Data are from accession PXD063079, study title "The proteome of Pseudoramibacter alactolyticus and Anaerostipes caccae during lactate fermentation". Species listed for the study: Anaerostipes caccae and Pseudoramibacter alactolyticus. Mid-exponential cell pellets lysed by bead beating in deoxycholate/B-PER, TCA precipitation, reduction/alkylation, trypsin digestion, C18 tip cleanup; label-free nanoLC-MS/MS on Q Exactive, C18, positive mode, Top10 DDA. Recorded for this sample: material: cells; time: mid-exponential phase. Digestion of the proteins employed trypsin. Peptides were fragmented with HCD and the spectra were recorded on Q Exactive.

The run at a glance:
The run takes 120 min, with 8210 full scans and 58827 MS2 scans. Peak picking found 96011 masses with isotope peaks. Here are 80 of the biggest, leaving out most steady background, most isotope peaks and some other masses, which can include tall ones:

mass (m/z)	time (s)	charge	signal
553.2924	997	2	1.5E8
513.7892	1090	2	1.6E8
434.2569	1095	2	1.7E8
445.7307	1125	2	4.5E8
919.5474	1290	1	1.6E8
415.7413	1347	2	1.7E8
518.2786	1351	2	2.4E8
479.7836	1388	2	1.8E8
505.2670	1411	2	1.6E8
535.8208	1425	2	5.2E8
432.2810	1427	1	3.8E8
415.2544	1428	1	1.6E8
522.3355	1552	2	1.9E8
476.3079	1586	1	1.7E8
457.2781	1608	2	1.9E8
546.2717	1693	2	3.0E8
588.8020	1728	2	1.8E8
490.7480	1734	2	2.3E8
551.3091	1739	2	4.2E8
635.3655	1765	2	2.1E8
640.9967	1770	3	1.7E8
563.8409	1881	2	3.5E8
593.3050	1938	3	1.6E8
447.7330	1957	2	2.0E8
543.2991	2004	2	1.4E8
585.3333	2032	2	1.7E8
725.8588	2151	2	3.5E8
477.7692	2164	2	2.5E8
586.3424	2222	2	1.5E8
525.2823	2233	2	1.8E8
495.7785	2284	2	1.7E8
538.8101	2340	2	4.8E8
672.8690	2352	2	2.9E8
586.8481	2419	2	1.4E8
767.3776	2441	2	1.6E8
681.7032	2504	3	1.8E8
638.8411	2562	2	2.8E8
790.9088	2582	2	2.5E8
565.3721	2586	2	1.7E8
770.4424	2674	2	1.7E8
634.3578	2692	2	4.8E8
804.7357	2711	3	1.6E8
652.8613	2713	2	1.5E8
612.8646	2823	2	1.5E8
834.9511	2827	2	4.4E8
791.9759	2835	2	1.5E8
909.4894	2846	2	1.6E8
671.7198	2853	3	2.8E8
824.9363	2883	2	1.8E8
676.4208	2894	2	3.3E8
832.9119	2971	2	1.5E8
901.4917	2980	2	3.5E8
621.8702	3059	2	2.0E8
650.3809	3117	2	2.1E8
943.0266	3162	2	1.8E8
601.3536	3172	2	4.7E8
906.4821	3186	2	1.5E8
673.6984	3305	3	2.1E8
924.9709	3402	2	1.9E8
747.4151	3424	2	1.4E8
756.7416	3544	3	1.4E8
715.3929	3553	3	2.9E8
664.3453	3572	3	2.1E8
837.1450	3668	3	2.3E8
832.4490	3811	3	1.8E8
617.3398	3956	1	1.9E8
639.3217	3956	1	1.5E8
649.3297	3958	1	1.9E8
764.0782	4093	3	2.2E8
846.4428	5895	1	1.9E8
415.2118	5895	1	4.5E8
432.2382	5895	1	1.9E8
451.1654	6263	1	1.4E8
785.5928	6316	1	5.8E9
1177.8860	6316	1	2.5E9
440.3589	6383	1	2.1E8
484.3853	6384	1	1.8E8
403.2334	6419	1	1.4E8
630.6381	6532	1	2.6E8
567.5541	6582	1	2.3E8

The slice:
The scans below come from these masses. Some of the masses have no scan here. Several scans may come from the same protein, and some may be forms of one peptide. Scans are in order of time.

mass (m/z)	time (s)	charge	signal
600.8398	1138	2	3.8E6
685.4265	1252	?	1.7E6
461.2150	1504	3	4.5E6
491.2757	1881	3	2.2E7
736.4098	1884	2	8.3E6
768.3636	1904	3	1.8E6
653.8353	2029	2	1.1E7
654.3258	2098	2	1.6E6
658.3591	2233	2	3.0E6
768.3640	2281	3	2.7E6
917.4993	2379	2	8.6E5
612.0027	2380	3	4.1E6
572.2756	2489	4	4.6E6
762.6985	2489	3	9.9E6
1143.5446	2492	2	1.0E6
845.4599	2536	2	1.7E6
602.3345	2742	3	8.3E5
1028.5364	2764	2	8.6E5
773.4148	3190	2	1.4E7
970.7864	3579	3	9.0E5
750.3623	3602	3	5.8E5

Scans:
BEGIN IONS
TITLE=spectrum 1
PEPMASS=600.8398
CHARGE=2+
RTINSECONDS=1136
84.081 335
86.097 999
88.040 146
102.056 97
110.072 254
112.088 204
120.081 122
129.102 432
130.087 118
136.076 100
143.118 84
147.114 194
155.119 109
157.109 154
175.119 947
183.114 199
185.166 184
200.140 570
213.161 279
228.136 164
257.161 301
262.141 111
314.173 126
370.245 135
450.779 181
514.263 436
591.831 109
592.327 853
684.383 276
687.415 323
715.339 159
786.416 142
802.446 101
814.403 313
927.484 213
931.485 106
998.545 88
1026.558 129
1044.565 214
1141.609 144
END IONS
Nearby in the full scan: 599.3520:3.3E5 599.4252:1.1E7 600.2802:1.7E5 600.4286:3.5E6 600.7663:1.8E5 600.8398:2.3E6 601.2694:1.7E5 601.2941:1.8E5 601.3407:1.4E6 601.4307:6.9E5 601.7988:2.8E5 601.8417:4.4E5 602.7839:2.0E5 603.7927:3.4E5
Fragment ions: {"175.119": "y1", "687.415": "y6", "802.446": "y7", "931.485": "y8", "1044.565": "y9", "514.263": "b4", "715.339": "b6", "814.403": "b7", "927.484": "b8", "1026.558": "b9", "157.109": "y1-H2O", "257.161": "y2-NH3", "370.245": "y3-NH3", "786.416": "a7", "591.831": "precursor-H2O^2+", "592.327": "precursor-NH3^2+", "185.166": "int(VI-CO)", "213.161": "int(VI)", "86.097": "immonium L/I", "88.040": "immonium D", "102.056": "immonium E", "112.088": "immonium R-NH3"}
Leading candidate: RLEDSNVIVR 0.99
Protein: phosphoenolpyruvate--glycerone phosphotransferase (dhaK, E6MJW8, Pseudoramibacter alactolyticus)

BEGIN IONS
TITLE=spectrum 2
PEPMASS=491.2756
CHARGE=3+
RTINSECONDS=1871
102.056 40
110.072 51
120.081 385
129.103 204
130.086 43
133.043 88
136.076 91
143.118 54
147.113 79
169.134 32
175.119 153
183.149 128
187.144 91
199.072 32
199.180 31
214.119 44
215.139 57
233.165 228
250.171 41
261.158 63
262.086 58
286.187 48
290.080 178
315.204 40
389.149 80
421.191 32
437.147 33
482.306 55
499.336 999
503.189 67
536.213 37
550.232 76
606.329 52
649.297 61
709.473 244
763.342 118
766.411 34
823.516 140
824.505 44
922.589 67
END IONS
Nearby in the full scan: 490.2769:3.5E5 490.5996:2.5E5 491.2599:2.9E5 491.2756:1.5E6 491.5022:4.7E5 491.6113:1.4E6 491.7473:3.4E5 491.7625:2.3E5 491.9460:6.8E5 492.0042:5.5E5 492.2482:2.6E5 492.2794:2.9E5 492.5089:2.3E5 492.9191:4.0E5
Fragment ions: {"175.119": "y1", "499.336": "y4", "250.171": "y4^2+", "709.473": "y6", "823.516": "y7", "922.589": "y8", "606.329": "y10^2+", "261.158": "b2", "421.191": "b3", "550.232": "b4", "649.297": "b5", "763.342": "b6", "286.187": "y2-NH3", "482.306": "y4-NH3", "233.165": "a2", "214.119": "int(VN)", "262.086": "int(C[Carbamidomethyl]E-CO)", "290.080": "int(C[Carbamidomethyl]E)", "389.149": "int(C[Carbamidomethyl]EV)", "437.147": "int(FC[Carbamidomethyl]E)", "503.189": "int(C[Carbamidomethyl]EVN)", "536.213": "int(FC[Carbamidomethyl]EV)", "102.056": "immonium E", "120.081": "immonium F", "133.043": "immonium C(cam)"}
Leading candidate: LFC[Carbamidomethyl]EVNPIPVKR 0.99
Protein: 4-hydroxy-tetrahydrodipicolinate synthase (dapA, B0M935, Anaerostipes caccae)

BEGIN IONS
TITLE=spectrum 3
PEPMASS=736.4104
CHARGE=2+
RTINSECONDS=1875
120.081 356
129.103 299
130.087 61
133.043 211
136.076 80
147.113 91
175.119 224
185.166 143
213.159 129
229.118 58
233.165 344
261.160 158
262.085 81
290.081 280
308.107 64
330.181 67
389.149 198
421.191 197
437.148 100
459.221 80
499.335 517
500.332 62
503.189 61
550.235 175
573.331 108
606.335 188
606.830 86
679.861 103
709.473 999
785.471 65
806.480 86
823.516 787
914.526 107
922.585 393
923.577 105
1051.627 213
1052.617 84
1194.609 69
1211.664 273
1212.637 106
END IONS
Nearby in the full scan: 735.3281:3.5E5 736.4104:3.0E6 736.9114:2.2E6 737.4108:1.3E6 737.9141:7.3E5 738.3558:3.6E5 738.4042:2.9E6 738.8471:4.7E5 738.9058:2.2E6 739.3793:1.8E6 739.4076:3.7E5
Same neutral mass as scan 2, at another charge and at about the same time. The peaks in common include scan 2's b3, b4, y1, y4, y6, y7, y8 and y10^2+.
Fragment ions: {"175.119": "y1", "499.335": "y4", "709.473": "y6", "823.516": "y7", "922.585": "y8", "1051.627": "y9", "1211.664": "y10", "606.335": "y10^2+", "679.861": "y11^2+", "261.160": "b2", "421.191": "b3", "550.235": "b4", "233.165": "a2", "229.118": "int(EV)", "262.085": "int(C[Carbamidomethyl]E-CO)", "290.081": "int(C[Carbamidomethyl]E)", "308.107": "int(FC[Carbamidomethyl])", "389.149": "int(C[Carbamidomethyl]EV)", "437.148": "int(FC[Carbamidomethyl]E)", "503.189": "int(C[Carbamidomethyl]EVN)", "120.081": "immonium F", "133.043": "immonium C(cam)"}
Leading candidate: LFC[Carbamidomethyl]EVNPIPVKR 0.99
Protein: 4-hydroxy-tetrahydrodipicolinate synthase (dapA, B0M935, Anaerostipes caccae)

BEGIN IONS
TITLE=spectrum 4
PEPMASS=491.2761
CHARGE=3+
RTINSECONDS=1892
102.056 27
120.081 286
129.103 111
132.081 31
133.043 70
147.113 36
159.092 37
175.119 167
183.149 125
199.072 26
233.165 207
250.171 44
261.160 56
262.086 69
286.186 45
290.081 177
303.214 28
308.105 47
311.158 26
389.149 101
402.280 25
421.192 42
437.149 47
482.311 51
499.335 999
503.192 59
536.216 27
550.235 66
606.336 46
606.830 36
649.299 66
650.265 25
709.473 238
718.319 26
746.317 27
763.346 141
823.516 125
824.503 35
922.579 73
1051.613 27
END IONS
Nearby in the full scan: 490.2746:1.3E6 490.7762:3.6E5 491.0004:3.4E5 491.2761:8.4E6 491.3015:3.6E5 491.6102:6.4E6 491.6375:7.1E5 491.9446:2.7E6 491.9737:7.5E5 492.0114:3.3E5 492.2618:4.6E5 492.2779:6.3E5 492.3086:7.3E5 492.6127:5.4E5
Same neutral mass as scan 3, at another charge and at about the same time. Shared peaks include that scan's b3, b4, y1, y4, y6, y7, y8 and y10^2+.
Fragment ions: {"175.119": "y1", "303.214": "y2", "402.280": "y3", "499.335": "y4", "250.171": "y4^2+", "709.473": "y6", "823.516": "y7", "922.579": "y8", "606.336": "y10^2+", "261.160": "b2", "421.192": "b3", "550.235": "b4", "649.299": "b5", "763.346": "b6", "286.186": "y2-NH3", "482.311": "y4-NH3", "746.317": "b6-NH3", "233.165": "a2", "262.086": "int(C[Carbamidomethyl]E-CO)", "290.081": "int(C[Carbamidomethyl]E)", "308.105": "int(FC[Carbamidomethyl])", "389.149": "int(C[Carbamidomethyl]EV)", "437.149": "int(FC[Carbamidomethyl]E)", "503.192": "int(C[Carbamidomethyl]EVN)", "536.216": "int(FC[Carbamidomethyl]EV)", "102.056": "immonium E", "120.081": "immonium F", "133.043": "immonium C(cam)"}
Leading candidate: LFC[Carbamidomethyl]EVNPIPVKR 0.99
Protein: 4-hydroxy-tetrahydrodipicolinate synthase (dapA, B0M935, Anaerostipes caccae)

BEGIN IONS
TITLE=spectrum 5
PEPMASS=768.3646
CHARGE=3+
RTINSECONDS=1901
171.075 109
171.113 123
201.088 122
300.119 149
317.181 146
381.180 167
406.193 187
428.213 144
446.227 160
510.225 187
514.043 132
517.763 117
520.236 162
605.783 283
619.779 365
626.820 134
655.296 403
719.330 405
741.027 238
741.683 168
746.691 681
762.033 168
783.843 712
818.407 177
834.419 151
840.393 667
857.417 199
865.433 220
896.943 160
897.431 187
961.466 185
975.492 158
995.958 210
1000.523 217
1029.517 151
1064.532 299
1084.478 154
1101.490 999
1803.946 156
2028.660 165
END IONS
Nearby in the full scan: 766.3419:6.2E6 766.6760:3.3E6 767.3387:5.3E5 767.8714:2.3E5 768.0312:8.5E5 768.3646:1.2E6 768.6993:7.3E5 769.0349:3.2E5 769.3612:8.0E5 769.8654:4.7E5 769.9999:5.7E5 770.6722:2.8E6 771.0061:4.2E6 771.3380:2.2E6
Fragment ions: {"381.180": "y3", "510.225": "y4", "865.433": "y7", "1064.532": "y9", "857.417": "b7", "1101.490": "b9", "619.779": "b10^2+", "655.296": "b11^2+", "719.330": "b12^2+", "783.843": "b13^2+", "840.393": "b14^2+", "896.943": "b15^2+", "961.466": "b16^2+", "317.181": "y3-CH4SO", "446.227": "y4-CH4SO", "975.492": "y8-H2O", "1084.478": "b9-NH3", "995.958": "b17-H2O^2+", "762.033": "precursor-H2O^3+"}
Leading candidate: RPLTEMEEDHAQELIESM[Oxidation]K with an M+1 precursor 0.99
Protein: 4-hydroxy-tetrahydrodipicolinate synthase (dapA, B0M935, Anaerostipes caccae)

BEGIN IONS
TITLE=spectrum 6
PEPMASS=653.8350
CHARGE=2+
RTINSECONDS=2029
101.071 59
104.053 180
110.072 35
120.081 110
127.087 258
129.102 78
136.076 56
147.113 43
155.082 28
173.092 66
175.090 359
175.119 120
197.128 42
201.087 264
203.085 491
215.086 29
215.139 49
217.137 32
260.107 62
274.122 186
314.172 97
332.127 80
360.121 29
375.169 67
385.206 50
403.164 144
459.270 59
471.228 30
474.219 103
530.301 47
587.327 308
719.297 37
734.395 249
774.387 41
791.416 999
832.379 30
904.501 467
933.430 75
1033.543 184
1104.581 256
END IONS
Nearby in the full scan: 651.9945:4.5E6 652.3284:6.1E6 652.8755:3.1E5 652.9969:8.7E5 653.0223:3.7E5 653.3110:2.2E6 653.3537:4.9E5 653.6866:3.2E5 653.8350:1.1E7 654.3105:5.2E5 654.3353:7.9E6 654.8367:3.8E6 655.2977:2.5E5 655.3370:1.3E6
Fragment ions: {"175.119": "y1", "459.270": "y4", "530.301": "y5", "587.327": "y6", "734.395": "y7", "791.416": "y8", "904.501": "y9", "1033.543": "y10", "1104.581": "y11", "203.085": "b2", "274.122": "b3", "403.164": "b4", "774.387": "y8-NH3", "175.090": "a2", "375.169": "a4", "173.092": "int(AE-CO)", "201.087": "int(AE)", "314.172": "int(AEL)", "332.127": "int(MAE)", "104.053": "immonium M", "120.081": "immonium F"}
Leading candidate: AMAELGFGANAVR 0.99
Protein: 4-hydroxy-tetrahydrodipicolinate synthase (dapA, B0M935, Anaerostipes caccae)

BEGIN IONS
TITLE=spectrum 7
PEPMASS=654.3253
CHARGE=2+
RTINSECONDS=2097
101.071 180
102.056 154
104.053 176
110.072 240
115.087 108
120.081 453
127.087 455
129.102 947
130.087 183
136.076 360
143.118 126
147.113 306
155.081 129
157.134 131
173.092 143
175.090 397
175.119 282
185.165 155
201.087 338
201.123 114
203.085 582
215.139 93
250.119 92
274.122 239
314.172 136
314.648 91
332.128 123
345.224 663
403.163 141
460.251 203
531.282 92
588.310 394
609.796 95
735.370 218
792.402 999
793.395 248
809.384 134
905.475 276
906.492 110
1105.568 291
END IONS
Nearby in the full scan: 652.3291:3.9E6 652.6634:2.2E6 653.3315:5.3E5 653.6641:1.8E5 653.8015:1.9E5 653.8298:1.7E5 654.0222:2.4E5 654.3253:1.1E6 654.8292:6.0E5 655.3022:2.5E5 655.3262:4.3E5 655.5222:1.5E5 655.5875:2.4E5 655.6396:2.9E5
Compared with scan 6, this peptide measures about 0.98 Da heavier. Shared peaks include scan 6's b2, b3, b4 and y1. Shifted by that mass: scan 6's y4 to 460.251, y5 to 531.282, y6 to 588.310, y7 to 735.370, y8 to 792.402.
Fragment ions: {"175.119": "y1", "345.224": "y3", "460.251": "y4", "531.282": "y5", "588.310": "y6", "735.370": "y7", "792.402": "y8", "905.475": "y9", "1105.568": "y11", "203.085": "b2", "274.122": "b3", "403.163": "b4", "609.796": "y12-H2O^2+", "175.090": "a2", "173.092": "int(AE-CO)", "201.087": "int(AE)", "314.172": "int(AEL)", "332.128": "int(MAE)", "102.056": "immonium E", "104.053": "immonium M", "120.081": "immonium F"}
Leading candidate: AMAELGFGAN[Deamidated]AVR 0.99
Protein: 4-hydroxy-tetrahydrodipicolinate synthase (dapA, B0M935, Anaerostipes caccae)

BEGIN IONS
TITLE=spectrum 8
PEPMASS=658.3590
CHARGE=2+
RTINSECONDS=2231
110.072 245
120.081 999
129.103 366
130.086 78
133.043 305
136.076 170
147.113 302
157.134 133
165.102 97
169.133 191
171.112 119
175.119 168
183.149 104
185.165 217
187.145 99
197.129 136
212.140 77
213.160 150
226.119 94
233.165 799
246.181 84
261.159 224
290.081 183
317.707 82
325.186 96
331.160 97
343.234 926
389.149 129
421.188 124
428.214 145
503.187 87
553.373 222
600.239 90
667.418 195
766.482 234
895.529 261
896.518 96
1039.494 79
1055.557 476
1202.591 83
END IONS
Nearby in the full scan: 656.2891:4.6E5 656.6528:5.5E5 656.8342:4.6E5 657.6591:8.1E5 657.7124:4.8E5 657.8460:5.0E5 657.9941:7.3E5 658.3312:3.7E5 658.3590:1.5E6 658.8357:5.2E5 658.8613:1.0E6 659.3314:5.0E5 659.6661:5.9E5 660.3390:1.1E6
Compared with scan 2, the neutral mass is about 156.10 Da lighter. The peaks in common include scan 2's b2 and b3. Moved by the same mass: that scan's y4 to 343.234 (y3 here), y6 to 553.373 (y5 here), y7 to 667.418 (y6 here), y8 to 766.482 (y7 here).
Fragment ions: {"147.113": "y1", "246.181": "y2", "343.234": "y3", "553.373": "y5", "667.418": "y6", "766.482": "y7", "895.529": "y8", "1055.557": "y9", "261.159": "b2", "421.188": "b3", "129.103": "y1-H2O", "130.086": "y1-NH3", "233.165": "a2", "169.133": "int(PV-CO)", "197.129": "int(PV)", "290.081": "int(C[Carbamidomethyl]E)", "325.186": "int(NPI)", "389.149": "int(C[Carbamidomethyl]EV)", "120.081": "immonium F", "133.043": "immonium C(cam)"}
Leading candidate: LFC[Carbamidomethyl]EVNPIPVK 0.99
Protein: 4-hydroxy-tetrahydrodipicolinate synthase (dapA, B0M935, Anaerostipes caccae)

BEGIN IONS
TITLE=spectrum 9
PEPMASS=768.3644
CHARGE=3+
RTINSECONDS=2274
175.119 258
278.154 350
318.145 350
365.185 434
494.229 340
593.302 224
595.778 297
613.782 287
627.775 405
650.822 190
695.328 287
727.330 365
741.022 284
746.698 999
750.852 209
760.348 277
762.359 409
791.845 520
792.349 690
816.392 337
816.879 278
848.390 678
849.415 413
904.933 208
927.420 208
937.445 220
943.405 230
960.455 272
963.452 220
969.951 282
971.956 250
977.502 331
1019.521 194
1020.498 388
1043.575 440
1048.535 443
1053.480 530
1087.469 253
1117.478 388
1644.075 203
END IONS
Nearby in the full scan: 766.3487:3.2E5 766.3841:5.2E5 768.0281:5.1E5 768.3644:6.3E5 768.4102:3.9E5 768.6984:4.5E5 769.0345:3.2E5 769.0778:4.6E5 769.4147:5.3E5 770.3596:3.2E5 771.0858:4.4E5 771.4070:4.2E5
Fragment ions: {"278.154": "y2", "365.185": "y3", "494.229": "y4", "977.502": "y8", "1048.535": "y9", "593.302": "y10^2+", "650.822": "y11^2+", "1117.478": "b9", "627.775": "b10^2+", "727.330": "b12^2+", "791.845": "b13^2+", "848.390": "b14^2+", "904.933": "b15^2+", "175.119": "b3-H2O^2+", "1053.480": "b9-CH4SO", "746.698": "precursor-CH4SO^3+", "762.359": "precursor-NH3^3+", "792.349": "b13^2+ 13C"}
Leading candidate: RPLTEM[Oxidation]EEDHAQELIESMK with an M+1 precursor 0.95
Protein: 4-hydroxy-tetrahydrodipicolinate synthase (dapA, B0M935, Anaerostipes caccae)

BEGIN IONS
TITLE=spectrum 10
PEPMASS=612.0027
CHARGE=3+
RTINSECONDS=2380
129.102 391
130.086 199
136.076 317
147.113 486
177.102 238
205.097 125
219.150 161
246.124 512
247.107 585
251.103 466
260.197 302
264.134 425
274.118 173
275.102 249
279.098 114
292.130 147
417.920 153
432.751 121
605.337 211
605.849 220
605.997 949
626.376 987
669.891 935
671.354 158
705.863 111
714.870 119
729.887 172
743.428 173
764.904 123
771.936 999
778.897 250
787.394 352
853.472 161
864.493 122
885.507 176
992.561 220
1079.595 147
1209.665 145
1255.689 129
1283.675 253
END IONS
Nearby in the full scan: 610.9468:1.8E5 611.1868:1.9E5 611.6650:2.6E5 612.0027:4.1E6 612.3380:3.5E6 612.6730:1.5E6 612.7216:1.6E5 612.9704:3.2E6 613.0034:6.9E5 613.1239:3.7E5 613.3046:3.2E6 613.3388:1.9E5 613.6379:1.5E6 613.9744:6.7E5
Fragment ions: {"147.113": "y1", "260.197": "y2", "885.507": "y8", "626.376": "y11^2+", "669.891": "y12^2+", "743.428": "y13^2+", "771.936": "y14^2+", "853.472": "y15^2+", "292.130": "b2", "129.102": "y1-H2O", "130.086": "y1-NH3", "274.118": "b2-H2O", "275.102": "b2-NH3", "671.354": "b12-H2O^2+", "714.870": "b13-H2O^2+", "778.897": "b14-H2O^2+", "264.134": "a2", "605.997": "precursor-H2O^3+", "177.102": "int(GF-CO)", "205.097": "int(GF)", "136.076": "immonium Y"}
Leading candidate: QYGFSPLRPELASQIK 0.99
Protein: 3-isopropylmalate dehydratase small subunit (leuD, B0MIT9, Anaerostipes caccae)

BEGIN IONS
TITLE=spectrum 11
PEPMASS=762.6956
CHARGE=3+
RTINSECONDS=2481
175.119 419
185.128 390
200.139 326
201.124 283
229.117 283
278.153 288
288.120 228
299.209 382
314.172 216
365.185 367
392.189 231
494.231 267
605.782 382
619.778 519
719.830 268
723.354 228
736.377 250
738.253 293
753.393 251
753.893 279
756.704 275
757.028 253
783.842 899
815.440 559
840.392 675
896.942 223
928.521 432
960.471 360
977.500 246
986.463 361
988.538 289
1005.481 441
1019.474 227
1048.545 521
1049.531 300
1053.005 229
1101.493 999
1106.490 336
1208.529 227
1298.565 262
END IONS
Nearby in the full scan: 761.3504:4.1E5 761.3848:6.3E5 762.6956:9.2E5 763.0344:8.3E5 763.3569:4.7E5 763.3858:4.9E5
Fragment ions: {"278.153": "y2", "365.185": "y3", "494.231": "y4", "977.500": "y8", "1048.545": "y9", "986.463": "b8", "1101.493": "b9", "619.778": "b10^2+", "783.842": "b13^2+", "840.392": "b14^2+", "896.942": "b15^2+", "960.471": "y8-NH3", "175.119": "b3-H2O^2+", "756.704": "precursor-H2O^3+", "757.028": "precursor-NH3^3+"}
Leading candidate: RPLTEMEEDHAQELIESMK 0.99
Protein: 4-hydroxy-tetrahydrodipicolinate synthase (dapA, B0M935, Anaerostipes caccae)

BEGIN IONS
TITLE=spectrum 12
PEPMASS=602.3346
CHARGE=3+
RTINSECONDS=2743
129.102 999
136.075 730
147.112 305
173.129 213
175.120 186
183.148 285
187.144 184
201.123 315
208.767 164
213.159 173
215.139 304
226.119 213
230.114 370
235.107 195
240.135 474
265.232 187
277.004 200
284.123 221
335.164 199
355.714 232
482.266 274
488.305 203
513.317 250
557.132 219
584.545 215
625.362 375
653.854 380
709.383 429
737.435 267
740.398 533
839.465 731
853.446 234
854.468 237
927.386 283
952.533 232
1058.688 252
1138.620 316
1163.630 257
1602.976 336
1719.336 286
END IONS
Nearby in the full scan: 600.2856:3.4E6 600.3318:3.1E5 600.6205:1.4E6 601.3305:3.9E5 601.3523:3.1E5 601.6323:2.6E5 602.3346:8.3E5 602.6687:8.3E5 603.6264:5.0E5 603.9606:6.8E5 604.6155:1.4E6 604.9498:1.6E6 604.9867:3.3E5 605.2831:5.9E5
Fragment ions: {"147.112": "y1", "488.305": "y4", "625.362": "y5", "740.398": "y6", "839.465": "y7", "952.533": "y8", "1138.620": "y10", "653.854": "y12^2+", "853.446": "b8", "129.102": "y1-H2O", "709.383": "y13-NH3^2+", "240.135": "b2-H2O", "482.266": "b4-NH3", "284.123": "int(PAD)"}
Leading candidate: EKLQPADAIVDHLLDK 0.99
Protein: phosphoenolpyruvate--glycerone phosphotransferase (dhaK, E6MJW8, Pseudoramibacter alactolyticus)

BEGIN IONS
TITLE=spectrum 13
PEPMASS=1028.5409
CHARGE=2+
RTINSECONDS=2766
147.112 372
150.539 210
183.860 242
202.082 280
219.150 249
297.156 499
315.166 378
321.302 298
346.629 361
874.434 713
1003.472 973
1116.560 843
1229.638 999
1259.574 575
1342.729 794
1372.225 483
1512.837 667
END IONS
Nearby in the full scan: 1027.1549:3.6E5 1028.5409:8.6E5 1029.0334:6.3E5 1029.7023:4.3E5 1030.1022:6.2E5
Fragment ions: {"147.112": "y1", "874.434": "y7", "1003.472": "y8", "1116.560": "y9", "1229.638": "y10", "1342.729": "y11", "1512.837": "y13", "202.082": "b2", "315.166": "b3", "297.156": "b3-H2O"}
Leading candidate: NSINNGLLLIENDQIQEK with an M+1 precursor 0.80 or NSINN[Deamidated]GLLLIENDQIQEK 0.20
Protein: 3-isopropylmalate dehydratase small subunit (leuD, B0MIT9, Anaerostipes caccae)

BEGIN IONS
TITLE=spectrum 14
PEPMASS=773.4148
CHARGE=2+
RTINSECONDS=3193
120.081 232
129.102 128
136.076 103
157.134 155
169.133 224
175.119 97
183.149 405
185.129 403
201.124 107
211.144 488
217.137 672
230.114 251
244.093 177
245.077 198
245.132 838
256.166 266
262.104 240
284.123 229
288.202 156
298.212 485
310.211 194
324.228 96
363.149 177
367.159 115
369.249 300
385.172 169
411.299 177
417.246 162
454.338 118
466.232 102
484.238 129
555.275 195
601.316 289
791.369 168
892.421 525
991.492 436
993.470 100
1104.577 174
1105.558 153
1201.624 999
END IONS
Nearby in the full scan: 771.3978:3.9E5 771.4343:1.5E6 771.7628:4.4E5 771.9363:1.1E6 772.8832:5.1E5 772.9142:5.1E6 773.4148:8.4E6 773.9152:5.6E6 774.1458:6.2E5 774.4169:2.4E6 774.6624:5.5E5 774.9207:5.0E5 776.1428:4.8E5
Fragment ions: {"262.104": "y2", "363.149": "y3", "185.129": "b2", "298.212": "b3", "411.299": "b4", "244.093": "y2-H2O", "245.077": "y2-NH3", "157.134": "a2", "284.123": "int(PAD)", "385.172": "int(PADT)", "484.238": "int(PADTV)", "555.275": "int(PADTVA)", "120.081": "immonium F"}
Leading candidate: ALLLAPADTVAFTQD 0.90
Protein: phosphoenolpyruvate--glycerone phosphotransferase (dhaK, E6MJW8, Pseudoramibacter alactolyticus)
Probably co-isolated: IMVPLVTC[Carbamidomethyl]VDELR (2+), giving y1 175.119, b2 245.132, y2 288.202, y3 417.246, y6 791.369, y7 892.421, y8 991.492, y9 1104.577, y10 1201.624

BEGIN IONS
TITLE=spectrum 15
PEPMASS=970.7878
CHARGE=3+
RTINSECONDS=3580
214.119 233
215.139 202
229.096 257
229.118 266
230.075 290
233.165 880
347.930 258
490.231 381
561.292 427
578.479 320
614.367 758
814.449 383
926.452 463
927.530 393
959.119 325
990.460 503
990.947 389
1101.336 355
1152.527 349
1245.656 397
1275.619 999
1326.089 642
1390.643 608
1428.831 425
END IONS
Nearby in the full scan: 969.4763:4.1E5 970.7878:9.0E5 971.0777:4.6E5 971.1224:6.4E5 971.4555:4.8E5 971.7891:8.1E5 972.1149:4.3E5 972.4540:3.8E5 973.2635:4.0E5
Fragment ions: {"614.367": "y5", "814.449": "y7", "927.530": "y8", "1275.619": "y11", "1390.643": "y12", "990.460": "y17^2+", "490.231": "b4", "1152.527": "y20-H2O^2+", "233.165": "a2", "214.119": "int(NV)", "229.118": "int(VE)"}
Leading candidate: FINDVENVESEMLDGMC[Carbamidomethyl]LAEPDKVR 0.90
Protein: phosphoenolpyruvate--glycerone phosphotransferase (dhaK, E6MJW8, Pseudoramibacter alactolyticus)

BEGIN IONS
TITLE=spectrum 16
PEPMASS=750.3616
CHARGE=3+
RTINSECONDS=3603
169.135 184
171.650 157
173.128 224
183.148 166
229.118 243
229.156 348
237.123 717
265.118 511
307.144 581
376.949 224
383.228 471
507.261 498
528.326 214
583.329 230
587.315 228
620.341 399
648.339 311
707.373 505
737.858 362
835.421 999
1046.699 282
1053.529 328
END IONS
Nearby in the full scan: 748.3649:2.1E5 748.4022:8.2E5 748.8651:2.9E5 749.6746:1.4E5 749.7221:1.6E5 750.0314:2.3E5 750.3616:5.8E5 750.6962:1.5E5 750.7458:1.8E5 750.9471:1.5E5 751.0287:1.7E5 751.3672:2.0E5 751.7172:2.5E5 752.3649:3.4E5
Fragment ions: {"307.144": "y2", "507.261": "y4", "620.341": "y5", "707.373": "y6", "835.421": "y8", "265.118": "b2", "648.339": "b6", "237.123": "a2", "229.118": "int(LD)"}
Leading candidate: TYVGNIMTSLDM[Oxidation]AGASISLC[Carbamidomethyl]K with an M+1 precursor 0.65 or TYVGNIM[Oxidation]TSLDMAGASISLC[Carbamidomethyl]K with an M+1 precursor 0.25
Protein: phosphoenolpyruvate--glycerone phosphotransferase (dhaK, E6MJW8, Pseudoramibacter alactolyticus)

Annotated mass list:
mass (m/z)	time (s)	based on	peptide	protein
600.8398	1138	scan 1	RLEDSNVIVR	dhaK
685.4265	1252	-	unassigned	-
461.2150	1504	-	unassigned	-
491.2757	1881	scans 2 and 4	LFC[Carbamidomethyl]EVNPIPVKR	dapA
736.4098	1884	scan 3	LFC[Carbamidomethyl]EVNPIPVKR	dapA
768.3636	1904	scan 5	RPLTEMEEDHAQELIESM[Oxidation]K with an M+1 precursor	dapA
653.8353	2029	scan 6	AMAELGFGANAVR	dapA
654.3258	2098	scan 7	AMAELGFGAN[Deamidated]AVR	dapA
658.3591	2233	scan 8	LFC[Carbamidomethyl]EVNPIPVK	dapA
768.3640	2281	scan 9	RPLTEM[Oxidation]EEDHAQELIESMK with an M+1 precursor	dapA
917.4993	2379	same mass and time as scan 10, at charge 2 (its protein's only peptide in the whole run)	QYGFSPLRPELASQIK	leuD (rests on one peptide)
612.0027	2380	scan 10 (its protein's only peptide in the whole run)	QYGFSPLRPELASQIK	leuD (rests on one peptide)
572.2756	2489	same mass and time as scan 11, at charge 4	RPLTEMEEDHAQELIESMK	dapA
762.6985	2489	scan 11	RPLTEMEEDHAQELIESMK	dapA
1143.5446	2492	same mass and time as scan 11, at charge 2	RPLTEMEEDHAQELIESMK	dapA
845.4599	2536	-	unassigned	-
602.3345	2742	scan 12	EKLQPADAIVDHLLDK	dhaK
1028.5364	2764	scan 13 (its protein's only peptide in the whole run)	NSINNGLLLIENDQIQEK with an M+1 precursor (uncertain)	leuD (rests on one peptide)
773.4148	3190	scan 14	ALLLAPADTVAFTQD	dhaK
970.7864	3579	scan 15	FINDVENVESEMLDGMC[Carbamidomethyl]LAEPDKVR	dhaK
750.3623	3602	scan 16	TYVGNIMTSLDM[Oxidation]AGASISLC[Carbamidomethyl]K with an M+1 precursor (site uncertain)	dhaK

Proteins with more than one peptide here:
- Scans 1, 12, 14, 15 and 16: 5 peptides of phosphoenolpyruvate--glycerone phosphotransferase (dhaK, E6MJW8, Pseudoramibacter alactolyticus). These scans cover residues 4-38, 224-239, 289-309 and 316-330 of its 330 residues.
- Scans 2, 3, 4, 5, 6, 7, 8, 9 and 11: 4 peptides of 4-hydroxy-tetrahydrodipicolinate synthase (dapA, B0M935, Anaerostipes caccae). These scans cover residues 248-291 of its 296 residues.
- Scans 10 and 13: 2 peptides of 3-isopropylmalate dehydratase small subunit (leuD, B0MIT9, Anaerostipes caccae). These scans cover residues 36-51 and 95-112 of its 163 residues.